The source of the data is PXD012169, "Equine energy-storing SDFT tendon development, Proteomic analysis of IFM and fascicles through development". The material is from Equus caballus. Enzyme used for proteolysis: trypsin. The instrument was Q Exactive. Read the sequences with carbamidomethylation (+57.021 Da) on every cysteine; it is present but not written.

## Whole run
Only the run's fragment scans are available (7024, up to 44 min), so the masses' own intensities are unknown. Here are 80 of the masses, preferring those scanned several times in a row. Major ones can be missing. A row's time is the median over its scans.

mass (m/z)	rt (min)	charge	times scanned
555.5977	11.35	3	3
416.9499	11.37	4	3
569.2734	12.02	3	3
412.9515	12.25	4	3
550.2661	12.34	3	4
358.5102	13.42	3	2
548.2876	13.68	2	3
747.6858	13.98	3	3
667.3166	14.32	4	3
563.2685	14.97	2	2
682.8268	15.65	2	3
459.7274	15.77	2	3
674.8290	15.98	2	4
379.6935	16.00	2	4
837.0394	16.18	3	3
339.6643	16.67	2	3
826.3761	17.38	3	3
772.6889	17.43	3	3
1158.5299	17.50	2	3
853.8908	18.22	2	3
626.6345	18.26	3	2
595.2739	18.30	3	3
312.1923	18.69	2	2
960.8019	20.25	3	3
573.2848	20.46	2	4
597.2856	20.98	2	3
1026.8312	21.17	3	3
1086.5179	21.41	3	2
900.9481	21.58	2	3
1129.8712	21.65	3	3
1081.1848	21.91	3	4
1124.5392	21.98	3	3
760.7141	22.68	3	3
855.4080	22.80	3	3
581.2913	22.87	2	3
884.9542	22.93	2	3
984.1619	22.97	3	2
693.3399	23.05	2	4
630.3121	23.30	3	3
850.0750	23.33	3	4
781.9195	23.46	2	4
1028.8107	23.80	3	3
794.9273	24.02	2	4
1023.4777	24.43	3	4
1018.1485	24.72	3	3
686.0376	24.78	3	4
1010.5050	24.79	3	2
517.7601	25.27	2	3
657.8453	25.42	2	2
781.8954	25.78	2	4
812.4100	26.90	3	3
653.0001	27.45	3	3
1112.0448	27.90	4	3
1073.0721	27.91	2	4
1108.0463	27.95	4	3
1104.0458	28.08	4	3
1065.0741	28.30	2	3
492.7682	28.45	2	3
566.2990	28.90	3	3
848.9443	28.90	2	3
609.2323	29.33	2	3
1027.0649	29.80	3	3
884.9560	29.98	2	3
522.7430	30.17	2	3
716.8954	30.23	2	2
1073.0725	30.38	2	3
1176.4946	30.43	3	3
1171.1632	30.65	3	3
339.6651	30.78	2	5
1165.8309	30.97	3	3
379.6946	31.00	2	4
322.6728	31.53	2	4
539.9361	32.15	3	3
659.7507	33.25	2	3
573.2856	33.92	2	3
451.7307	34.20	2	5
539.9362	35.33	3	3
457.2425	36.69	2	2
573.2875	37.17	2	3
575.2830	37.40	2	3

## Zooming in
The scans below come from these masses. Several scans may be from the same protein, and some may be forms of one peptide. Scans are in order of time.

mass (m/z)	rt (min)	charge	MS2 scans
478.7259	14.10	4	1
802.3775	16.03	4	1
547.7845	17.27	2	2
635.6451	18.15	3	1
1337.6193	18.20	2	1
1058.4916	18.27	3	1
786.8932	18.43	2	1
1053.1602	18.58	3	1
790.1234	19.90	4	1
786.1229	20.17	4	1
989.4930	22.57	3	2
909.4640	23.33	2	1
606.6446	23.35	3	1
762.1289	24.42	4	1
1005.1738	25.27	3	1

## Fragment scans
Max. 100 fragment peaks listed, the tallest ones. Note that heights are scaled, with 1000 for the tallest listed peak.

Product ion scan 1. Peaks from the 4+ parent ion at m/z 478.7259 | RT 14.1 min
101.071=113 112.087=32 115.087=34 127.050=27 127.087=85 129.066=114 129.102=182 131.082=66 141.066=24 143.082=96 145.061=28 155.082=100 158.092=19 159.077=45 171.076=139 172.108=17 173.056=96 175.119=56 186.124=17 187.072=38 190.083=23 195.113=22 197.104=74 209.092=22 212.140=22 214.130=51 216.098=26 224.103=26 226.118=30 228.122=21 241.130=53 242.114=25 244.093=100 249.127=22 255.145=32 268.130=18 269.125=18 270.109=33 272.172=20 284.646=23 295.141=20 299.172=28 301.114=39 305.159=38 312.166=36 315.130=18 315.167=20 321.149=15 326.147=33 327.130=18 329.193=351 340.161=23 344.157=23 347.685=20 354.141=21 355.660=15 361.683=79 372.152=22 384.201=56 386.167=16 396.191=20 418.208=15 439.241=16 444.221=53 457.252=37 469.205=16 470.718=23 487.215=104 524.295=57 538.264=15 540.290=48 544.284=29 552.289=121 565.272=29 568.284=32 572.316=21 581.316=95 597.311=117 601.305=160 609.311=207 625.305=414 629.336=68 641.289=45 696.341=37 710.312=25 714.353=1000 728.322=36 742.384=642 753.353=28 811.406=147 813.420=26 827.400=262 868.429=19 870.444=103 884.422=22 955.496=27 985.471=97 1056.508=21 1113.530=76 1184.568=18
Leading candidate: GDKGEPGSAGADGAP(+15.99)GKDGPR [0.90]
Peak annotations:
- 742.384: y7+
- 329.193: y3+
- 171.076: b4-NH3++
- 487.215: b5+
- 870.444: y9+
- 244.093: internal-GAD
- 985.471: y10+
- 173.056: b2+
- 1113.530: y12+
- 629.336: y6+
- 175.119: y1+
- 444.221: y4+
- 641.289: b7+
- 301.114: internal-GADG
- 312.166: y3-NH3+
- 728.322: b8+
- 270.109: internal-DGP
- 112.087: imm. R-NH3
- 255.145: y2-NH3+
- 145.061: a2+
- 299.172: internal-P(+15.99)GK
- 216.098: internal-GSA
- 813.420: y8+
- 224.103: internal-PGS-H2O
- 710.312: b8-H2O+
- 242.114: internal-PGS
- 340.161: b4-H2O+
- 1056.508: y11+
- 572.316: y5+
- 272.172: y2+
- 315.167: internal-KGE
- 158.092: y1-NH3+
- 1184.568: y13+
- 315.130: internal-AGAD
- 469.205: b5-H2O+
- 321.149: b7++
- 355.660: b8-H2O++

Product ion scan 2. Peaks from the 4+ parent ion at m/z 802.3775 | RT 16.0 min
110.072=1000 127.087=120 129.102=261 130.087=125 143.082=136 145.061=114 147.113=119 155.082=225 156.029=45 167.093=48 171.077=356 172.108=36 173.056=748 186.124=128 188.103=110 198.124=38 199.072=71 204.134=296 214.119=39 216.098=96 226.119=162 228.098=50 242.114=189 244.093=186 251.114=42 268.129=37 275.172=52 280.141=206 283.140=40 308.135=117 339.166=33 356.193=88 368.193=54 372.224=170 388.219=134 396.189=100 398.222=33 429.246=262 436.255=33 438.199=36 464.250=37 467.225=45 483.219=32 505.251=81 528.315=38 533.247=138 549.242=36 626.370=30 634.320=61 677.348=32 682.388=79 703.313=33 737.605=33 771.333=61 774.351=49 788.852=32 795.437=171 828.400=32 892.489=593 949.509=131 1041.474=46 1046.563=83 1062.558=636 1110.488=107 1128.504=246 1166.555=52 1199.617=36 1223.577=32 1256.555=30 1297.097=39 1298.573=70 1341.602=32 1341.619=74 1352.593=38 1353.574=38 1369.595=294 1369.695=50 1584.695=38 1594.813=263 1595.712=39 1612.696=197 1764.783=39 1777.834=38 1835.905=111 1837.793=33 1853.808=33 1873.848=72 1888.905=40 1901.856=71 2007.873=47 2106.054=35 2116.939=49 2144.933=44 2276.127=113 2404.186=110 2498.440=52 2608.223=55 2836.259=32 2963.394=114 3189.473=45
Leading candidate: DGAP(+15.99)GGKGDRGENGSP(+15.99)GAP(+15.99)GAPGHP(+15.99)GPP(+15.99)GPVGPAGK [0.35] or DGAP(+15.99)GGKGDRGENGSP(+15.99)GAPGAP(+15.99)GHP(+15.99)GPP(+15.99)GPVGPAGK [0.30] or something unlisted [0.35]
Peak annotations (first sequence):
- 110.072: imm. H
- 173.056: b2+
- 1062.558: y12+
- 892.489: y10+
- 171.077: internal-P(+15.99)G
- 204.134: y2+
- 429.246: y5+
- 129.102: y1-H2O+
- 155.082: internal-PG
- 1612.696: b18+
- 242.114: internal-GAP(+15.99)
- 244.093: b3+
- 795.437: y9+
- 372.224: y4+
- 226.119: internal-GAP
- 533.247: internal-P(+15.99)GAPGH
- 143.082: internal-P(+15.99)G-CO
- 949.509: y11+
- 186.124: y2-H2O+
- 130.087: y1-NH3+
- 127.087: internal-PG-CO
- 147.113: y1+
- 308.135: internal-GHP(+15.99)
- 2963.394: y33+
- 145.061: a2+
- 1835.905: y21+
- 396.189: internal-P(+15.99)GAPG
- 216.098: a3+
- 356.193: internal-P(+15.99)GGK
- 682.388: y8+
- 771.333: b9+
- 2608.223: y29+
- 275.172: y3+
- 228.098: internal-P(+15.99)GG
- 2116.939: a24+
- 2007.873: b23+
- 2144.933: b24+
- 251.114: internal-HP(+15.99)
- 283.140: internal-GAPG
- 528.315: y6+
- 1584.695: a18+
- 1353.574: b15-H2O+
- 268.129: internal-P(+15.99)GP
- 464.250: internal-PP(+15.99)GPV
- 438.199: internal-P(+15.99)GPP(+15.99)G
- 1199.617: y13+
- 398.222: y9++
- 1853.808: b21+
- 339.166: internal-P(+15.99)GAP
- 483.219: internal-P(+15.99)GAP(+15.99)GA
- 677.348: y15++

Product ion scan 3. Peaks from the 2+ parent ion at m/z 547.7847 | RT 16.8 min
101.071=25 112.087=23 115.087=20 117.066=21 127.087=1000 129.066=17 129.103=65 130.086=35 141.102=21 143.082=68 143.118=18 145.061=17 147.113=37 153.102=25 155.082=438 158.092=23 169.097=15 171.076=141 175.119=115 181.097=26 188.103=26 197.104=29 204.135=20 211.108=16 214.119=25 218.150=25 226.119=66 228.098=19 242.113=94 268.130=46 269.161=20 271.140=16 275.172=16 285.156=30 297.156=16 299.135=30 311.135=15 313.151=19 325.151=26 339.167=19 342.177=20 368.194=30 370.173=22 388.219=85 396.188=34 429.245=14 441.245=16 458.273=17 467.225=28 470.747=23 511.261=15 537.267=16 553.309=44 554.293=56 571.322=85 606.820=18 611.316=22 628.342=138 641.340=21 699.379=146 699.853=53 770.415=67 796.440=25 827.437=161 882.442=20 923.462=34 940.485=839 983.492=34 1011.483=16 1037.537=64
Leading candidate: GPP(+15.99)GAAGP(+15.99)P(+15.99)GLR [0.75] or something unlisted [0.25]
Peak annotations:
- 127.087: a2+
- 940.485: y10+
- 155.082: b2+
- 827.437: y9+
- 699.379: y7+
- 171.076: internal-P(+15.99)G
- 628.342: y6+
- 175.119: y1+
- 242.113: internal-P(+15.99)GA
- 571.322: y5+
- 143.082: internal-AA
- 770.415: y8+
- 1037.537: y11+
- 554.293: y5-NH3+
- 268.130: b3+
- 396.188: b5+
- 923.462: y10-NH3+
- 368.194: a5+
- 467.225: b6+
- 325.151: b4+
- 101.071: internal-GA-CO
- 158.092: y1-NH3+
- 112.087: imm. R-NH3
- 470.747: y10++
- 370.173: internal-P(+15.99)GAAG
- 611.316: y6-NH3+
- 115.087: internal-AA-CO
- 339.167: internal-PP(+15.99)GA
- 313.151: internal-P(+15.99)GAA
- 458.273: y4+
- 129.066: internal-GA
- 441.245: y4-NH3+
- 211.108: internal-PP(+15.99)
- 297.156: a4+

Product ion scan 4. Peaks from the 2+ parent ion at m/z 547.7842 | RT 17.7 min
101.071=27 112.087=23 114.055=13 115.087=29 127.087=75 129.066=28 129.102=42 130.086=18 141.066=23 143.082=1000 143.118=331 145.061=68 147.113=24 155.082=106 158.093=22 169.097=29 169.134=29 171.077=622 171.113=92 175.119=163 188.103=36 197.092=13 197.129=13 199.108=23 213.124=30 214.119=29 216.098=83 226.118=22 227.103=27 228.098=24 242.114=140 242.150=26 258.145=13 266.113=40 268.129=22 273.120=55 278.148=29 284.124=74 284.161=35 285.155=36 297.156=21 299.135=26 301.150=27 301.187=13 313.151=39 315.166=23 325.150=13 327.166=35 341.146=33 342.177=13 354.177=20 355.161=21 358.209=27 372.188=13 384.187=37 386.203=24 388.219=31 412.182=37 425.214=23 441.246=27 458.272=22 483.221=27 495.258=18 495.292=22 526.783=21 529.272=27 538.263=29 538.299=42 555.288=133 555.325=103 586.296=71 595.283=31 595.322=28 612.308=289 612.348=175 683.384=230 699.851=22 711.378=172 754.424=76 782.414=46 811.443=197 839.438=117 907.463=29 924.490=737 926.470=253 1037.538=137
Leading candidate: GP(+15.99)P(+15.99)GAAGPP(+15.99)GLR [0.75] or something unlisted [0.25]
Peak annotations:
- 143.082: a2+
- 924.490: y10+
- 171.077: b2+
- 143.118: internal-GL-CO
- 683.384: y7+
- 811.443: y9+
- 612.348: y6+
- 175.119: y1+
- 242.114: internal-P(+15.99)GA
- 1037.538: y11+
- 155.082: internal-GP
- 555.325: y5+
- 171.113: internal-GL
- 754.424: y8+
- 127.087: internal-GP-CO
- 284.124: b3+
- 538.299: y5-NH3+
- 266.113: b3-H2O+
- 313.151: a4+
- 384.187: a5+
- 412.182: b5+
- 284.161: internal-P(+15.99)GL
- 341.146: b4+
- 907.463: y10-NH3+
- 595.322: y6-NH3+
- 129.066: internal-GA
- 227.103: internal-P(+15.99)P(+15.99)
- 483.221: b6+
- 101.071: internal-GA-CO
- 441.246: y4-NH3+
- 112.087: imm. R-NH3
- 199.108: internal-P(+15.99)P(+15.99)-CO
- 226.118: internal-AGP
- 268.129: internal-GPP(+15.99)
- 158.093: y1-NH3+
- 458.272: y4+
- 297.156: internal-AAGP
- 355.161: internal-P(+15.99)P(+15.99)GA
- 325.150: internal-GPP(+15.99)G

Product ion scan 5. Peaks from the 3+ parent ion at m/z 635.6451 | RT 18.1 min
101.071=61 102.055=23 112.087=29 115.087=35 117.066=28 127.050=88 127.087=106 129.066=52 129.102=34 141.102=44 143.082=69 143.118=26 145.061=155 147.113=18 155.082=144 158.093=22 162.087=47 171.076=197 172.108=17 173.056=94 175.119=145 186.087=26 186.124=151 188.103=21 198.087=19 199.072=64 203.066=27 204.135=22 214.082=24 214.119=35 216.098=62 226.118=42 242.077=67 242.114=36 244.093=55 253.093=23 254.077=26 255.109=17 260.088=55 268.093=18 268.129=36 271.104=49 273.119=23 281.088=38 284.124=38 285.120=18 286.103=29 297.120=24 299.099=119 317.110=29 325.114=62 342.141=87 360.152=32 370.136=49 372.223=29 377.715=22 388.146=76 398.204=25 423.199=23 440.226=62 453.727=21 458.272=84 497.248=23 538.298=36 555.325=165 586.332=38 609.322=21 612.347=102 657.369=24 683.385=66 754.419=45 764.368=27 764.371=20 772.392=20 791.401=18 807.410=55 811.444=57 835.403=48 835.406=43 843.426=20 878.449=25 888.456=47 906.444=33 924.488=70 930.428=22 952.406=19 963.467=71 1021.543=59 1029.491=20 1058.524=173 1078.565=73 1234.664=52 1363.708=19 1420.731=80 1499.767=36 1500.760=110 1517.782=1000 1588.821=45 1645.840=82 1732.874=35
Leading candidate: GDSGAPGERGPP(+15.99)GAAGPP(+15.99)GLR [0.75] or something unlisted [0.25]
Peak annotations:
- 1517.782: y16+
- 171.076: internal-P(+15.99)G
- 555.325: y5+
- 145.061: a2+
- 175.119: y1+
- 155.082: internal-PG
- 299.099: b4-H2O+
- 1500.760: y16-NH3+
- 127.087: internal-PG-CO
- 612.347: y6+
- 173.056: b2+
- 458.272: y4+
- 1645.840: y18+
- 1420.731: y15+
- 388.146: b5+
- 1078.565: y12+
- 924.488: y10+
- 143.082: internal-AA
- 242.077: b3-H2O+
- 683.385: y7+
- 216.098: internal-SGA
- 440.226: internal-PGER
- 101.071: internal-GA-CO
- 1021.543: y11+
- 811.444: y9+
- 260.088: b3+
- 1234.664: y13+
- 129.066: internal-GA
- 370.136: b5-H2O+
- 754.419: y8+
- 1588.821: y17+
- 226.118: internal-GAP
- 284.124: internal-PGE
- 242.114: internal-P(+15.99)GA
- 538.298: y5-NH3+
- 1499.767: y16-H2O+
- 268.129: internal-GPP(+15.99)
- 115.087: internal-AA-CO
- 1732.874: y19+
- 360.152: a5+
- 317.110: b4+
- 112.087: imm. R-NH3
- 203.066: internal-DS
- 497.248: internal-PGERG
- 102.055: imm. E
- 158.093: y1-NH3+
- 377.715: y8++
- 609.322: y13-NH3++
- 198.087: internal-SGA-H2O
- 1363.708: y14+

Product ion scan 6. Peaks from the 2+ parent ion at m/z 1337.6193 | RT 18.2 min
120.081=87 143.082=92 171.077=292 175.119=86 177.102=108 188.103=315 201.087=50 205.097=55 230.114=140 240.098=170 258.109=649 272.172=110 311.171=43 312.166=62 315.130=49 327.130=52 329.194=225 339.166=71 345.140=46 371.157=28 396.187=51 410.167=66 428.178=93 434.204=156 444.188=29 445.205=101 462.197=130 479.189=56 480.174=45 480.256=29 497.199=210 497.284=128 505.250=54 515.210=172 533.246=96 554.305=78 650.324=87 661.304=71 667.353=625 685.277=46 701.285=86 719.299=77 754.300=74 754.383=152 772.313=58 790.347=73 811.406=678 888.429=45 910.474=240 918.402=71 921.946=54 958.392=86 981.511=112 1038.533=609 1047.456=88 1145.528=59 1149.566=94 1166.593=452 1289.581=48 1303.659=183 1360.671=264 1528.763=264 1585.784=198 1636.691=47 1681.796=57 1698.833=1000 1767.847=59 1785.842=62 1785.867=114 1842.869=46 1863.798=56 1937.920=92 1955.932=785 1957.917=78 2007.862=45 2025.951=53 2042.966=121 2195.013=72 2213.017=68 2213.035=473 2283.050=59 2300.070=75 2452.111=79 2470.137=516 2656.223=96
Leading candidate: GFP(+15.99)GSP(+15.99)GSP(+15.99)GSP(+15.99)GPAGHQGAVGSP(+15.99)GPAGPR [0.70] or something unlisted [0.30]
Peak annotations:
- 1698.833: y19+
- 1955.932: y22+
- 811.406: y9+
- 258.109: internal-P(+15.99)GS
- 667.353: y7+
- 1038.533: y12+
- 2470.137: y28+
- 2213.035: y25+
- 1166.593: y13+
- 171.077: internal-P(+15.99)G
- 1528.763: y17+
- 1360.671: y15+
- 910.474: y10+
- 329.194: y3+
- 1585.784: y18+
- 1303.659: y14+
- 515.210: internal-P(+15.99)GSP(+15.99)GS
- 240.098: internal-P(+15.99)GS-H2O
- 434.204: a5+
- 754.383: y8+
- 462.197: b5+
- 497.284: y5+
- 2042.966: y23+
- 1785.867: y20+
- 981.511: y11+
- 272.172: y2+
- 177.102: a2+
- 533.246: internal-P(+15.99)GPAGH
- 1149.566: y13-NH3+
- 428.178: internal-P(+15.99)GSP(+15.99)G
- 143.082: internal-P(+15.99)G-CO
- 1937.920: y22-H2O+
- 120.081: imm. F
- 650.324: y7-NH3+
- 958.392: b11-H2O+
- 175.119: y1+
- 701.285: b8-H2O+
- 2452.111: y28-H2O+
- 554.305: y6+
- 719.299: b8+
- 2300.070: y26+
- 2195.013: y25-H2O+
- 339.166: internal-P(+15.99)GPA
- 312.166: y3-NH3+
- 2283.050: y26-NH3+
- 1767.847: y20-H2O+
- 1681.796: y19-NH3+
- 205.097: b2+
- 921.946: y21++
- 2025.951: y23-NH3+
- 396.187: internal-P(+15.99)GPAG
- 201.087: internal-SP(+15.99)
- 315.130: internal-GSP(+15.99)G
- 1636.691: b18+
- 1842.869: y21+
- 345.140: internal-SP(+15.99)GS
- 480.256: y5-NH3+
- 444.188: b5-H2O+
- 371.157: internal-P(+15.99)GSP(+15.99)

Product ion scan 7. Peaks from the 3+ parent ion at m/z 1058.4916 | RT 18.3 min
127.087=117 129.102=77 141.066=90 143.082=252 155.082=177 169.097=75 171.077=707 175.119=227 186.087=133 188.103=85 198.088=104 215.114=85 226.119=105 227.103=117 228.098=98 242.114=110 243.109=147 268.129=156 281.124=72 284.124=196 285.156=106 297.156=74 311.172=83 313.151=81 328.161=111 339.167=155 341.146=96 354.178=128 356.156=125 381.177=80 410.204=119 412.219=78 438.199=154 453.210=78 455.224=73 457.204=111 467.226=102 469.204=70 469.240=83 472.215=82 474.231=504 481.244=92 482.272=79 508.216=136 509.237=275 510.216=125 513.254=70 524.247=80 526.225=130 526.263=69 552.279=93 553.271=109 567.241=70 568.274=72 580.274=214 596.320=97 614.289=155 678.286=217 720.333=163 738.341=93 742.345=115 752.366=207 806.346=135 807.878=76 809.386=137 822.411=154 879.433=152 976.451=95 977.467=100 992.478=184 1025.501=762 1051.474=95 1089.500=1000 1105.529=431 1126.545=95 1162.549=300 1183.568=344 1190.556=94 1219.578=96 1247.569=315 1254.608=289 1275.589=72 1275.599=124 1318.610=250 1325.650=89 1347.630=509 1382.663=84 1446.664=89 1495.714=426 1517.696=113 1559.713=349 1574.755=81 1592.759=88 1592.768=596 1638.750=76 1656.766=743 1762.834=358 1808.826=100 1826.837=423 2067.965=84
Leading candidate: GGAGP(+15.99)P(+15.99)GPEGGKGPAGAP(+15.99)GPP(+15.99)GAAGTP(+15.99)GLQGM(+15.99)P(+15.99)GER [0.70] or something unlisted [0.30]
Peak annotations:
- 1089.500: y10+
- 1025.501: y10-CH4SO+
- 1656.766: y17+
- 1592.768: y17-CH4SO+
- 1347.630: b17+
- 474.231: y4+
- 1495.714: y16-CH4SO+
- 1826.837: y19+
- 1762.834: y19-CH4SO+
- 1559.713: y16+
- 1183.568: y12-CH4SO+
- 1247.569: y12+
- 1254.608: y13-CH4SO+
- 509.237: internal-P(+15.99)GPP(+15.99)GA
- 1318.610: y13+
- 175.119: y1+
- 678.286: y6+
- 284.124: internal-GP(+15.99)P(+15.99)
- 268.129: internal-P(+15.99)GP
- 339.167: internal-AP(+15.99)GP
- 614.289: y6-CH4SO+
- 438.199: internal-P(+15.99)GPP(+15.99)G
- 243.109: b4+
- 508.216: b7-H2O+
- 806.346: y7+
- 186.087: b3+
- 526.225: b7+
- 510.216: internal-P(+15.99)P(+15.99)GPE
- 356.156: b5+
- 410.204: internal-PAGAP(+15.99)
- 742.345: y7-CH4SO+
- 1517.696: b19+
- 328.161: a5+
- 457.204: y4-NH3+
- 242.114: internal-AGP(+15.99)
- 226.119: internal-GPA
- 467.226: internal-PAGAP(+15.99)G
- 977.467: y9+ 13C
- 1808.826: y19-H2O+
- 1219.578: b15+
- 341.146: internal-GP(+15.99)P(+15.99)G
- 976.451: y9+
- 1126.545: y11-CH4SO+
- 1051.474: b13+
- 1190.556: y11+
- 1325.650: y14-CH4SO+
- 1446.664: y15+
- 215.114: a4+
- 1382.663: y15-CH4SO+
- 469.240: internal-PEGGK
- 313.151: internal-AGAP(+15.99)
- 381.177: internal-P(+15.99)P(+15.99)GP
- 412.219: internal-P(+15.99)GLQ
- 807.878: b20++
- 1638.750: y17-H2O+
- 297.156: internal-PAGA
- 567.241: internal-P(+15.99)P(+15.99)GPEG
- 469.204: b6+
- 526.263: internal-PEGGKG

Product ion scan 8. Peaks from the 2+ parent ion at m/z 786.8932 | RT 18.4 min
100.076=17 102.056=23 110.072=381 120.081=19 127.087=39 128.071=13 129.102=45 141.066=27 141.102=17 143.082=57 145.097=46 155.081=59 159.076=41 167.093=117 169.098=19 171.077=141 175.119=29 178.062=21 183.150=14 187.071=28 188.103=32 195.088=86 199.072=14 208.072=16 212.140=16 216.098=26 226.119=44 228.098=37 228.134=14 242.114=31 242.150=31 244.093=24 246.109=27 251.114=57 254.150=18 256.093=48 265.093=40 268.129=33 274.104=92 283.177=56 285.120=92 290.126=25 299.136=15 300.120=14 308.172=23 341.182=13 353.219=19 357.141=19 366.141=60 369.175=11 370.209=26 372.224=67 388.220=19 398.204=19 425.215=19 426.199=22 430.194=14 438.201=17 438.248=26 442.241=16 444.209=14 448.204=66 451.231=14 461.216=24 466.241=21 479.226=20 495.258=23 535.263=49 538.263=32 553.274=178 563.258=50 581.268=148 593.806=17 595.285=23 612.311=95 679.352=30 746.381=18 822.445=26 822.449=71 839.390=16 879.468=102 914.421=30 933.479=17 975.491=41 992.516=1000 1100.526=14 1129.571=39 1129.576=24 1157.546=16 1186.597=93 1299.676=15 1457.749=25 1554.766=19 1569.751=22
Leading candidate: DGTLGHP(+15.99)GPIGP(+15.99)P(+15.99)GPR [0.70] or something unlisted [0.30]
Peak annotations:
- 992.516: y10+
- 110.072: imm. H
- 553.274: a6+
- 581.268: b6+
- 171.077: internal-P(+15.99)G
- 167.093: internal-GH-CO
- 879.468: y9+
- 612.311: y6+
- 1186.597: y12+
- 274.104: b3+
- 195.088: internal-GH
- 822.449: y8+
- 155.081: internal-GP
- 143.082: internal-P(+15.99)G-CO
- 251.114: internal-HP(+15.99)
- 563.258: b6-H2O+
- 256.093: b3-H2O+
- 975.491: y10-NH3+
- 159.076: internal-GT
- 127.087: internal-GP-CO
- 268.129: internal-P(+15.99)GP
- 538.263: y5-NH3+
- 175.119: y1+
- 246.109: a3+
- 141.066: internal-GT-H2O
- 1457.749: y15+
- 1129.576: y11+
- 595.285: y6-NH3+
- 308.172: internal-LGH
- 426.199: b5-H2O+
- 425.215: y4-NH3+
- 593.806: y12++
- 442.241: y4+
- 1299.676: y13+
- 444.209: b5+
- 369.175: b4-H2O+

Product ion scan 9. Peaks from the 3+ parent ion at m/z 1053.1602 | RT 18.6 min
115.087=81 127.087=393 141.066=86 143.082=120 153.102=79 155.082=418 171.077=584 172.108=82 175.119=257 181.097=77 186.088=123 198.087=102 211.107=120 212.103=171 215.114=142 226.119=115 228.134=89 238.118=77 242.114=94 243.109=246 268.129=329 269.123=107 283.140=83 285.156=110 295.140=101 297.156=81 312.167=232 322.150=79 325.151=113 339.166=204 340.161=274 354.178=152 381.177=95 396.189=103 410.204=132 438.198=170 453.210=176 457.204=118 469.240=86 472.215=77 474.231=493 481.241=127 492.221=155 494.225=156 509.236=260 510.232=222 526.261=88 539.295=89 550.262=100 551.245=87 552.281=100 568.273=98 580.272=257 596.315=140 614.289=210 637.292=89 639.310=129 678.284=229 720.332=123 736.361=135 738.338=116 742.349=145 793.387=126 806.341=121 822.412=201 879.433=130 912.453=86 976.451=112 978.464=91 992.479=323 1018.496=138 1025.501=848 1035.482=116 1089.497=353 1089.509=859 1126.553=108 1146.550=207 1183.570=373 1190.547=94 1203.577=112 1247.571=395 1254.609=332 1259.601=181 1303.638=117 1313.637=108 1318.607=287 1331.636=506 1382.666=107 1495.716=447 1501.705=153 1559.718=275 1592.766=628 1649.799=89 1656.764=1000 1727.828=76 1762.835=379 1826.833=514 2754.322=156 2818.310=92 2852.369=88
Leading candidate: GGAGPP(+15.99)GPEGGKGPAGAP(+15.99)GPP(+15.99)GAAGTP(+15.99)GLQGM(+15.99)P(+15.99)GER [0.70] or something unlisted [0.30]
Peak annotations:
- 1656.764: y17+
- 1025.501: y10-CH4SO+
- 1592.766: y17-CH4SO+
- 1826.833: y19+
- 1331.636: b17+
- 474.231: y4+
- 1495.716: y16-CH4SO+
- 1247.571: y12+
- 1762.835: y19-CH4SO+
- 1183.570: y12-CH4SO+
- 1089.497: y10+
- 1254.609: y13-CH4SO+
- 268.129: internal-GPP(+15.99)
- 1318.607: y13+
- 1559.718: y16+
- 340.161: b5+
- 509.236: b13-H2O++
- 175.119: y1+
- 243.109: b4+
- 312.167: a5+
- 678.284: y6+
- 510.232: b7+
- 614.289: y6-CH4SO+
- 339.166: internal-AGPP(+15.99)
- 453.210: b6+
- 438.198: internal-P(+15.99)GPP(+15.99)G
- 2754.322: y31-CH4SO+
- 494.225: internal-PP(+15.99)GPE
- 492.221: b7-H2O+
- 1501.705: b19+
- 742.349: b19-H2O++
- 215.114: a4+
- 410.204: internal-PAGAP(+15.99)
- 186.088: b3+
- 806.341: y7+
- 457.204: y4-NH3+
- 1303.638: a17+
- 1035.482: b13+
- 226.119: internal-AGP
- 325.151: internal-GPP(+15.99)G
- 1203.577: b15+
- 976.451: y9+
- 1126.553: y11-CH4SO+
- 1382.666: y15-CH4SO+
- 381.177: internal-P(+15.99)GPP(+15.99)
- 242.114: internal-GAP(+15.99)
- 1190.547: y11+
- 2818.310: y31+
- 978.464: b12+
- 1649.799: y18-CH4SO+
- 526.261: internal-PEGGKG
- 551.245: internal-PP(+15.99)GPEG
- 469.240: internal-PEGGK
- 912.453: y9-CH4SO+
- 283.140: internal-GAGP
- 297.156: internal-PAGA
- 322.150: b5-H2O+
- 181.097: y3++

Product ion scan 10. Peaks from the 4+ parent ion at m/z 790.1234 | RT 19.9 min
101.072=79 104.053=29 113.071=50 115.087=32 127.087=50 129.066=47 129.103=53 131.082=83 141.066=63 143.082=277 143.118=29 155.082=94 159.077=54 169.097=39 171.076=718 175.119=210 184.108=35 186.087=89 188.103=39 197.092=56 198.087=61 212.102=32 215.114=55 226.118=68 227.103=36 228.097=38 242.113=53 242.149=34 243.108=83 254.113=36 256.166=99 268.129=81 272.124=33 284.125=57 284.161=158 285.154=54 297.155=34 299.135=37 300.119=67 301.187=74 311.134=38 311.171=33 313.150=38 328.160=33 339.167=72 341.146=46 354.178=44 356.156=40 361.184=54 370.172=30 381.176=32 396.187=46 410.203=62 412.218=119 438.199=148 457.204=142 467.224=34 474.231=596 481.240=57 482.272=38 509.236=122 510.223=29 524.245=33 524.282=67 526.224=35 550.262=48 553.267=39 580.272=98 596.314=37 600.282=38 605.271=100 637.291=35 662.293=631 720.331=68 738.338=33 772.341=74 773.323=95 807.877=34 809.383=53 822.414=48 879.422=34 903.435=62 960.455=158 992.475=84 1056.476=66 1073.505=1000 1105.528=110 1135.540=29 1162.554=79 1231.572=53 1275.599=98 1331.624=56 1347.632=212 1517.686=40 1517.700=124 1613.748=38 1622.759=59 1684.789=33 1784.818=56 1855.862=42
Leading candidate: GGAGP(+15.99)P(+15.99)GPEGGKGPAGAP(+15.99)GPP(+15.99)GAAGTP(+15.99)GLQGMP(+15.99)GER [0.55] or GGAGPP(+15.99)GP(+15.99)EGGKGPAGAP(+15.99)GPP(+15.99)GAAGTP(+15.99)GLQGMP(+15.99)GER [0.10] or something unlisted [0.35]
Peak annotations (first sequence):
- 1073.505: y10+
- 171.076: internal-GP(+15.99)
- 662.293: y6+
- 474.231: y4+
- 143.082: internal-AA
- 1347.632: b17+
- 175.119: y1+
- 284.161: internal-P(+15.99)GL
- 960.455: y9+
- 438.199: internal-P(+15.99)GPP(+15.99)G
- 457.204: y4-NH3+
- 1517.700: b19+
- 509.236: internal-P(+15.99)GPP(+15.99)GA
- 412.218: internal-P(+15.99)GLQ
- 605.271: y5+
- 773.323: y7-NH3+
- 155.082: internal-GP
- 186.087: b3+
- 131.082: internal-GT-CO
- 243.108: b4+
- 268.129: internal-P(+15.99)GP
- 101.072: imm. Q
- 339.167: internal-AP(+15.99)GP
- 226.118: internal-GPA
- 300.119: internal-P(+15.99)GE
- 1056.476: y10-NH3+
- 141.066: internal-GT-H2O
- 410.203: internal-PAGAP(+15.99)
- 903.435: y8+
- 1622.759: y17-H2O+
- 284.125: internal-GP(+15.99)P(+15.99)
- 1784.818: b22+
- 215.114: a4+
- 159.077: internal-GT
- 361.184: y3+
- 1231.572: y12+
- 242.113: internal-AGP(+15.99)
- 127.087: internal-GP-CO
- 129.066: internal-GA
- 341.146: internal-GP(+15.99)P(+15.99)G
- 1855.862: b23+
- 356.156: b5+
- 169.097: internal-PA
- 600.282: internal-P(+15.99)GLQGM
- 313.150: internal-AGAP(+15.99)
- 299.135: internal-GAGP(+15.99)
- 254.113: internal-GTP(+15.99)-H2O
- 227.103: internal-P(+15.99)P(+15.99)
- 526.224: b7+
- 242.149: internal-LQ
- 467.224: internal-PAGAP(+15.99)G
- 807.877: b20++
- 297.155: internal-PAGA
- 272.124: internal-GTP(+15.99)
- 328.160: a5+
- 115.087: internal-AA-CO
- 381.176: internal-P(+15.99)P(+15.99)GP
- 370.172: internal-P(+15.99)GAAG
- 510.223: internal-P(+15.99)P(+15.99)GPE
- 104.053: imm. M

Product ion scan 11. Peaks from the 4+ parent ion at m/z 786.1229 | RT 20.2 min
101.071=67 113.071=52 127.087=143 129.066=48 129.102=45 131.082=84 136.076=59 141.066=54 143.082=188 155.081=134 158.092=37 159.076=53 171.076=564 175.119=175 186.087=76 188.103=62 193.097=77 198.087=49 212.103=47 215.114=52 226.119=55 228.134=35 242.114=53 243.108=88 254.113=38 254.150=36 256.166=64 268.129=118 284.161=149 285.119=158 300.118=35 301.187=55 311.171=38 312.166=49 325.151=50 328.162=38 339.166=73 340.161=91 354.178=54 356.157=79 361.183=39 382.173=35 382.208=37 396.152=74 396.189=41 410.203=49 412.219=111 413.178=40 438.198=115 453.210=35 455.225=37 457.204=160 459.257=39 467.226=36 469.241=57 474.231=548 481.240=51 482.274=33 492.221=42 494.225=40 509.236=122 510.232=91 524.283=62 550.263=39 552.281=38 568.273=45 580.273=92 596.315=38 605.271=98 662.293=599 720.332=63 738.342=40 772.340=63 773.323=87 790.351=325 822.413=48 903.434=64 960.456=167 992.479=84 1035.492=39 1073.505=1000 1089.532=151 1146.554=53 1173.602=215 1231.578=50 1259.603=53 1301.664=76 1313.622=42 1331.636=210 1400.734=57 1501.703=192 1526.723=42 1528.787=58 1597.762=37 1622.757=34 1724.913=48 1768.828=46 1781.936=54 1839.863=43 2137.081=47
Leading candidate: GGAGPP(+15.99)GPEGGKGPAGAP(+15.99)GPP(+15.99)GAAGTP(+15.99)GLQGMP(+15.99)GER [0.60] or GGAGPP(+15.99)GPEGGKGPAGAP(+15.99)GP(+15.99)PGAAGTP(+15.99)GLQGMP(+15.99)GER [0.10] or something unlisted [0.30]
Peak annotations (first sequence):
- 1073.505: y10+
- 662.293: y6+
- 171.076: internal-P(+15.99)G
- 474.231: y4+
- 790.351: y7+
- 1331.636: b17+
- 1501.703: b19+
- 143.082: internal-AA
- 175.119: y1+
- 960.456: y9+
- 457.204: y4-NH3+
- 284.161: internal-P(+15.99)GL
- 127.087: internal-GP-CO
- 155.081: internal-GP
- 509.236: b13-H2O++
- 268.129: internal-GPP(+15.99)
- 438.198: internal-P(+15.99)GPP(+15.99)G
- 412.219: internal-P(+15.99)GLQ
- 605.271: y5+
- 340.161: b5+
- 510.232: b7+
- 243.108: b4+
- 773.323: y7-NH3+
- 131.082: internal-GT-CO
- 186.087: b3+
- 339.166: internal-AGPP(+15.99)
- 101.071: imm. Q
- 903.434: y8+
- 469.241: internal-PEGGK
- 226.119: internal-AGP
- 141.066: internal-GT-H2O
- 242.114: internal-GAP(+15.99)
- 1146.554: y25++
- 159.076: internal-GT
- 215.114: a4+
- 1231.578: y12+
- 325.151: internal-GPP(+15.99)G
- 312.166: a5+
- 410.203: internal-PAGAP(+15.99)
- 129.066: internal-GA
- 1768.828: b22+
- 1839.863: b23+
- 1313.622: b17-H2O+
- 492.221: b7-H2O+
- 494.225: internal-PP(+15.99)GPE
- 361.183: y3+
- 1035.492: b13+
- 158.092: a3+
- 467.226: internal-PAGAP(+15.99)G
- 300.118: internal-P(+15.99)GE
- 453.210: b6+
- 1622.757: y17-H2O+

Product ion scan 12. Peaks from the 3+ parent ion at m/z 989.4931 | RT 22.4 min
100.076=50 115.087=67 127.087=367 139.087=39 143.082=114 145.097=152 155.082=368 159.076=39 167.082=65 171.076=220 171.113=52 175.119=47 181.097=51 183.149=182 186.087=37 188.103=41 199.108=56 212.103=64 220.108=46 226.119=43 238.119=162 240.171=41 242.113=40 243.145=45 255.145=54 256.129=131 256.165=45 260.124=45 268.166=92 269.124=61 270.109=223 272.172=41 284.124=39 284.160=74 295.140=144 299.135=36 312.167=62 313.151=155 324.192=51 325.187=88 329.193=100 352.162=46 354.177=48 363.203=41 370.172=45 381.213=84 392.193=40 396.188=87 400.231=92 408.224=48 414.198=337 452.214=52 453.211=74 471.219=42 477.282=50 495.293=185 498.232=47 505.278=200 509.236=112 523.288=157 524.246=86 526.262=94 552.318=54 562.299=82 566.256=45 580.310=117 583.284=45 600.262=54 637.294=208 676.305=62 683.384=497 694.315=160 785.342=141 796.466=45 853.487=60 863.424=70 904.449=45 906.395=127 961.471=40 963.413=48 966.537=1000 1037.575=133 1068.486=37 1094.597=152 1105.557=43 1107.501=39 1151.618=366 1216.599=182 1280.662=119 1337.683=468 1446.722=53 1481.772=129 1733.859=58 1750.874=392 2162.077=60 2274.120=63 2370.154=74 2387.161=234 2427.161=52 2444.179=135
Leading candidate: GPTGPIGP(+15.99)P(+15.99)GPAGQP(+15.99)GDKGEGGAP(+15.99)GLP(+15.99)GIAGPR [0.70] or something unlisted [0.30]
Peak annotations:
- 966.537: y10+
- 683.384: y7+
- 1337.683: y15+
- 1750.874: y19+
- 155.082: b2+
- 127.087: a2+
- 1151.618: y13+
- 414.198: internal-P(+15.99)GDK
- 2387.161: y26+
- 171.076: internal-GP(+15.99)
- 505.278: b6-H2O+
- 495.293: a6+
- 1216.599: b14+
- 238.119: b3-H2O+
- 523.288: b6+
- 313.151: b4+
- 1094.597: y12+
- 295.140: b4-H2O+
- 2444.179: y27+
- 1037.575: y11+
- 256.129: b3+
- 1280.662: y14+
- 580.310: b7+
- 143.082: internal-GP(+15.99)-CO
- 509.236: internal-P(+15.99)P(+15.99)GPAG
- 329.193: y3+
- 400.231: y4+
- 268.166: internal-GPI
- 325.187: internal-GPIG
- 396.188: internal-P(+15.99)GPAG
- 524.246: internal-P(+15.99)GPAGQ
- 381.213: internal-PIGP(+15.99)
- 562.299: b7-H2O+
- 2370.154: y26-NH3+
- 284.160: internal-IGP(+15.99)
- 863.424: b10+
- 2274.120: y25+
- 312.167: y3-NH3+
- 853.487: y9+
- 1733.859: y19-NH3+
- 199.108: internal-PT
- 600.262: internal-P(+15.99)GDKGE
- 552.318: a7+
- 255.145: y2-NH3+
- 1446.722: y32-NH3++
- 171.113: internal-IG
- 452.214: internal-P(+15.99)P(+15.99)GPA
- 2427.161: y27-NH3+
- 181.097: internal-PT-H2O
- 354.177: internal-PAGQ
- 175.119: y1+
- 796.466: y8+
- 370.172: internal-AGQP(+15.99)
- 904.449: y30+++
- 226.119: internal-GPA
- 471.219: internal-P(+15.99)GDKG
- 272.172: y2+
- 392.193: b5-H2O+
- 242.113: internal-QP(+15.99)
- 159.076: internal-TG
- 284.124: internal-GP(+15.99)P(+15.99)
- 186.087: internal-GQ
- 299.135: internal-GQP(+15.99)

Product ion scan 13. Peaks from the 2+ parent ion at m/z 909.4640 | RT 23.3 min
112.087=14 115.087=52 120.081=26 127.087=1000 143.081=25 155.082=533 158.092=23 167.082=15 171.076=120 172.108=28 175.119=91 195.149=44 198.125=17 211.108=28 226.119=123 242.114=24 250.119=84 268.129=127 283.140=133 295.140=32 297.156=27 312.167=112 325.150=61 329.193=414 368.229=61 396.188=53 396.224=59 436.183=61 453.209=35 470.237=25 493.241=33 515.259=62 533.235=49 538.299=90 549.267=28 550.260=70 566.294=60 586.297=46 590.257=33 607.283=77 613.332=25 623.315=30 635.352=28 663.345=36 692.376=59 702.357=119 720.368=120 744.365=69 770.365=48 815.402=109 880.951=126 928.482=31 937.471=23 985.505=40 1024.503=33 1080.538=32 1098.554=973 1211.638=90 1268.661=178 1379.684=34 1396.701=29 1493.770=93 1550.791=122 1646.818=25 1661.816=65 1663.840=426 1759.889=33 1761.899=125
Leading candidate: GPP(+15.99)GPQGLP(+15.99)GLAGTAGEPGR [0.75] or something unlisted [0.25]
Peak annotations:
- 127.087: a2+
- 1098.554: y12+
- 155.082: b2+
- 1663.840: y18+
- 329.193: y3+
- 1268.661: y14+
- 283.140: internal-GPQ
- 268.129: b3+
- 880.951: y19++
- 226.119: internal-PQ
- 1550.791: y17+
- 171.076: internal-P(+15.99)G
- 720.368: b8+
- 702.357: b8-H2O+
- 312.167: y3-NH3+
- 815.402: y9+
- 1493.770: y16+
- 175.119: y1+
- 1211.638: y13+
- 250.119: b3-H2O+
- 607.283: b7+
- 550.260: b6+
- 744.365: y8+
- 515.259: y5+
- 325.150: b4+
- 566.294: internal-P(+15.99)GPQGL
- 396.224: internal-PQGL
- 692.376: a8+
- 396.188: internal-P(+15.99)GPQ
- 533.235: b6-NH3+
- 586.297: y6+
- 985.505: y11+
- 453.209: internal-P(+15.99)GPQG
- 1379.684: y15-NH3+
- 590.257: b7-NH3+
- 493.241: internal-PP(+15.99)GPQ
- 1080.538: y12-H2O+
- 928.482: y10+
- 211.108: internal-PP(+15.99)
- 297.156: a4+
- 1646.818: y18-NH3+
- 143.081: internal-P(+15.99)G-CO
- 158.092: y1-NH3+
- 198.125: internal-PQ-CO
- 112.087: imm. R-NH3

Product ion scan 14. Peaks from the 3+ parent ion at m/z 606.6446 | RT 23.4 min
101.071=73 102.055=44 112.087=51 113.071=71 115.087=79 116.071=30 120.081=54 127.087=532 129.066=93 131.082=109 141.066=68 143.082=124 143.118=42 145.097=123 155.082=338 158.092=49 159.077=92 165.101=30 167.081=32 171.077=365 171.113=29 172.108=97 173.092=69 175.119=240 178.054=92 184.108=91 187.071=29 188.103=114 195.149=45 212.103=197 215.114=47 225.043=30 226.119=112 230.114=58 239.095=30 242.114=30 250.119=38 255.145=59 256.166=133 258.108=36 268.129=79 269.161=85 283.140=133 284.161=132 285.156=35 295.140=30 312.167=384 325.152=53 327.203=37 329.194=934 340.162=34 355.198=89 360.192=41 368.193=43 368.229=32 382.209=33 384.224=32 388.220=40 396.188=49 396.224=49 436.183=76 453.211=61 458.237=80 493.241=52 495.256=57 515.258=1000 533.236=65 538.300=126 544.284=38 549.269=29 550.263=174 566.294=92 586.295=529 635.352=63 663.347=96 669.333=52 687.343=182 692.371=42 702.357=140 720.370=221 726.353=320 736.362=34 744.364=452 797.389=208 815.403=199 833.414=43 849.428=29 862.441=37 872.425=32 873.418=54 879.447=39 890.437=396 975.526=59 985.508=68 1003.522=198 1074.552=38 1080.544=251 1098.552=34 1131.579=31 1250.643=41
Leading candidate: GPP(+15.99)GPQGLP(+15.99)GLAGTAGEPGR [0.70] or something unlisted [0.30]
Peak annotations:
- 515.258: y5+
- 329.194: y3+
- 127.087: a2+
- 586.295: y6+
- 744.364: y8+
- 890.437: b10+
- 312.167: y3-NH3+
- 171.077: internal-P(+15.99)G
- 155.082: b2+
- 726.353: y8-H2O+
- 1080.544: y12-H2O+
- 175.119: y1+
- 720.370: b8+
- 797.389: y9-H2O+
- 815.403: y9+
- 1003.522: b11+
- 212.103: internal-AGT-H2O
- 687.343: y7+
- 550.263: b6+
- 702.357: b8-H2O+
- 283.140: internal-GPQ
- 284.161: internal-GLP(+15.99)
- 143.082: internal-P(+15.99)G-CO
- 145.097: internal-TA-CO
- 226.119: internal-PQ
- 131.082: internal-GT-CO
- 129.066: internal-AG
- 566.294: internal-P(+15.99)GPQGL
- 159.077: internal-GT
- 355.198: internal-P(+15.99)GLA
- 458.237: y4+
- 268.129: b3+
- 101.071: imm. Q
- 173.092: internal-TA
- 141.066: internal-GT-H2O
- 985.508: y11+
- 533.236: b6-NH3+
- 453.211: internal-P(+15.99)GPQG
- 975.526: a11+
- 230.114: internal-AGT
- 873.418: b10-NH3+
- 325.152: b4+
- 493.241: internal-PP(+15.99)GPQ
- 669.333: y7-H2O+
- 112.087: imm. R-NH3
- 396.224: internal-PQGL
- 158.092: y1-NH3+
- 396.188: internal-P(+15.99)GPQ
- 215.114: y2-NH3+
- 102.055: imm. E
- 833.414: b9+
- 692.371: a8+
- 143.118: internal-GL-CO
- 1250.643: y14-H2O+
- 1074.552: b12+
- 250.119: b3-H2O+
- 862.441: a10+
- 258.108: internal-AGE
- 340.162: internal-GPQG
- 1098.552: y12+
- 872.425: b10-H2O+
- 1131.579: b13+
- 165.101: y3++
- 187.071: internal-GE
- 171.113: internal-GL

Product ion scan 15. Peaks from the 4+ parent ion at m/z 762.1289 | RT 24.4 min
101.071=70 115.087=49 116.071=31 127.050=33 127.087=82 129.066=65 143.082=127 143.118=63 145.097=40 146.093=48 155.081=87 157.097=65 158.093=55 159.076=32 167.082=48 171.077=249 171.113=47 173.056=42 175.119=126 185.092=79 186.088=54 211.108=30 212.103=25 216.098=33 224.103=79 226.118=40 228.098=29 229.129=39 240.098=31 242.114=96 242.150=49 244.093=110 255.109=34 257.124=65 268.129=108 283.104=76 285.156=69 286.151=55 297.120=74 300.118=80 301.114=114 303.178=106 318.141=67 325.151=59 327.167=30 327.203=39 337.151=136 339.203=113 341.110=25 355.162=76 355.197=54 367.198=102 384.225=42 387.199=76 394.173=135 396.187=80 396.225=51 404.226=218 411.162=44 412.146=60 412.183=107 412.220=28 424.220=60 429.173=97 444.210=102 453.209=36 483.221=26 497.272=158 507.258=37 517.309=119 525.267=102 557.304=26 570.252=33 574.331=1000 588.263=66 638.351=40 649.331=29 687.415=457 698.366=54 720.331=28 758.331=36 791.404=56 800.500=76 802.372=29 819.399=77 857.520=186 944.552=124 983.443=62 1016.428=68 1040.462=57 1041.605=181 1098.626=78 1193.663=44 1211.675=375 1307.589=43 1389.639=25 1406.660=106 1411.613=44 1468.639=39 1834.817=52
Leading candidate: GDAGQP(+15.99)GEKGSP(+15.99)GP(+15.99)QGPP(+15.99)GVP(+15.99)GPSGLIGITGAR [0.65] or something unlisted [0.35]
Peak annotations:
- 574.331: y6+
- 687.415: y7+
- 1211.675: y13+
- 171.077: internal-P(+15.99)G
- 404.226: y4+
- 857.520: y9+
- 1041.605: y11+
- 143.082: internal-P(+15.99)G-CO
- 175.119: y1+
- 944.552: y10+
- 517.309: y5+
- 301.114: b4+
- 244.093: b3+
- 268.129: internal-GPP(+15.99)
- 412.183: internal-P(+15.99)GP(+15.99)Q
- 303.178: y3+
- 367.198: internal-PP(+15.99)GV
- 525.267: internal-P(+15.99)GPSGL
- 429.173: b5+
- 242.114: internal-QP(+15.99)
- 155.081: internal-GP
- 127.087: internal-GP-CO
- 396.187: internal-P(+15.99)QGP
- 300.118: internal-P(+15.99)GE
- 185.092: internal-PS
- 1098.626: y12+
- 355.162: internal-P(+15.99)GPS
- 387.199: y4-NH3+
- 283.104: b4-H2O+
- 800.500: y8+
- 101.071: imm. Q
- 157.097: internal-GV
- 129.066: internal-AG
- 257.124: internal-AGQ
- 143.118: internal-GL-CO
- 412.146: b5-NH3+
- 325.151: internal-GPP(+15.99)G
- 286.151: y3-NH3+
- 158.093: y1-NH3+
- 355.197: internal-PSGL
- 186.088: internal-GQ
- 1834.817: b20+
- 167.082: internal-PS-H2O
- 171.113: internal-GL
- 411.162: b5-H2O+
- 1193.663: y13-H2O+
- 1411.613: b15+
- 173.056: b2+
- 1468.639: b16+
- 229.129: y2-NH3+
- 216.098: a3+
- 159.076: internal-TG
- 211.108: internal-PP(+15.99)
- 327.167: internal-GVP(+15.99)G
- 557.304: y6-NH3+

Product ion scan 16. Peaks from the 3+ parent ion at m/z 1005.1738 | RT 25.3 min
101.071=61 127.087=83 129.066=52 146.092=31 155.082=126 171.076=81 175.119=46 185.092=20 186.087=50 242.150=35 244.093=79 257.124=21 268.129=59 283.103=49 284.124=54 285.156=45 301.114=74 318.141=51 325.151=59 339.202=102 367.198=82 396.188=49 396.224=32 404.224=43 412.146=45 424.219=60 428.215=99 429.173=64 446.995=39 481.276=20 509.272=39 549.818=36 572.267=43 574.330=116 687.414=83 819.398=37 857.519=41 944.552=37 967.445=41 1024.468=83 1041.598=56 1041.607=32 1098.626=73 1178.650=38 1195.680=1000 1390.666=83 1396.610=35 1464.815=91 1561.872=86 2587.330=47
Leading candidate: GDAGQP(+15.99)GEKGSP(+15.99)GPQGPP(+15.99)GVPGPSGLIGITGAR [0.30] or something unlisted [0.70]
Peak annotations:
- 1195.680: y13+
- 155.082: internal-GP
- 574.330: y6+
- 428.215: internal-P(+15.99)GEK
- 1464.815: y16+
- 1561.872: y17+
- 127.087: internal-GP-CO
- 687.414: y7+
- 367.198: internal-PP(+15.99)GV
- 171.076: internal-P(+15.99)G
- 244.093: b3+
- 301.114: b4+
- 1098.626: y12+
- 429.173: b5+
- 101.071: imm. Q
- 424.219: internal-P(+15.99)GVPG
- 325.151: internal-GPP(+15.99)G
- 268.129: internal-P(+15.99)GP
- 129.066: internal-AG
- 186.087: internal-GQ
- 396.188: internal-P(+15.99)GPQ
- 283.103: b4-H2O+
- 175.119: y1+
- 412.146: b5-NH3+
- 572.267: internal-P(+15.99)GEKGS
- 404.224: y4+
- 857.519: y9+
- 509.272: internal-PGPSGL
- 1178.650: y13-NH3+
- 944.552: y10+
- 549.818: y12++
- 1041.607: y11+
- 257.124: internal-AGQ
- 185.092: internal-PS

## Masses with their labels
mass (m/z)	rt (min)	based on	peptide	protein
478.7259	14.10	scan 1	GDKGEPGSAGADGAP(+15.99)GKDGPR	COL3A1
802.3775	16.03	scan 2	DGAP(+15.99)GGKGDRGENGSP(+15.99)GAP(+15.99)GAPGHP(+15.99)GPP(+15.99)GPVGPAGK (only a guess)	COL3A1, if the peptide is right
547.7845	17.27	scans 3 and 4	GPP(+15.99)GAAGP(+15.99)P(+15.99)GLR (uncertain)	COL3A1, if the peptide is right
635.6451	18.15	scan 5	GDSGAPGERGPP(+15.99)GAAGPP(+15.99)GLR (uncertain)	COL3A1, if the peptide is right
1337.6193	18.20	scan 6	GFP(+15.99)GSP(+15.99)GSP(+15.99)GSP(+15.99)GPAGHQGAVGSP(+15.99)GPAGPR (uncertain)	COL3A1, if the peptide is right
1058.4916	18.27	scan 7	GGAGP(+15.99)P(+15.99)GPEGGKGPAGAP(+15.99)GPP(+15.99)GAAGTP(+15.99)GLQGM(+15.99)P(+15.99)GER (uncertain)	COL3A1, if the peptide is right
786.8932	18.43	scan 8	DGTLGHP(+15.99)GPIGP(+15.99)P(+15.99)GPR (uncertain)	COL3A1, if the peptide is right
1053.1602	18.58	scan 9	GGAGPP(+15.99)GPEGGKGPAGAP(+15.99)GPP(+15.99)GAAGTP(+15.99)GLQGM(+15.99)P(+15.99)GER (uncertain)	COL3A1, if the peptide is right
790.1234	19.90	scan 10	GGAGP(+15.99)P(+15.99)GPEGGKGPAGAP(+15.99)GPP(+15.99)GAAGTP(+15.99)GLQGMP(+15.99)GER (uncertain)	COL3A1, if the peptide is right
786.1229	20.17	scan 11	GGAGPP(+15.99)GPEGGKGPAGAP(+15.99)GPP(+15.99)GAAGTP(+15.99)GLQGMP(+15.99)GER (uncertain)	COL3A1, if the peptide is right
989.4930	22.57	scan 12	GPTGPIGP(+15.99)P(+15.99)GPAGQP(+15.99)GDKGEGGAP(+15.99)GLP(+15.99)GIAGPR (uncertain)	COL3A1, if the peptide is right
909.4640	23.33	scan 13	GPP(+15.99)GPQGLP(+15.99)GLAGTAGEPGR (uncertain)	COL3A1, if the peptide is right
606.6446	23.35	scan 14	GPP(+15.99)GPQGLP(+15.99)GLAGTAGEPGR (uncertain)	COL3A1, if the peptide is right
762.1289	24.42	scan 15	GDAGQP(+15.99)GEKGSP(+15.99)GP(+15.99)QGPP(+15.99)GVP(+15.99)GPSGLIGITGAR (uncertain)	COL3A1, if the peptide is right
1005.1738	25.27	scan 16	GDAGQP(+15.99)GEKGSP(+15.99)GPQGPP(+15.99)GVPGPSGLIGITGAR (only a guess)	COL3A1, if the peptide is right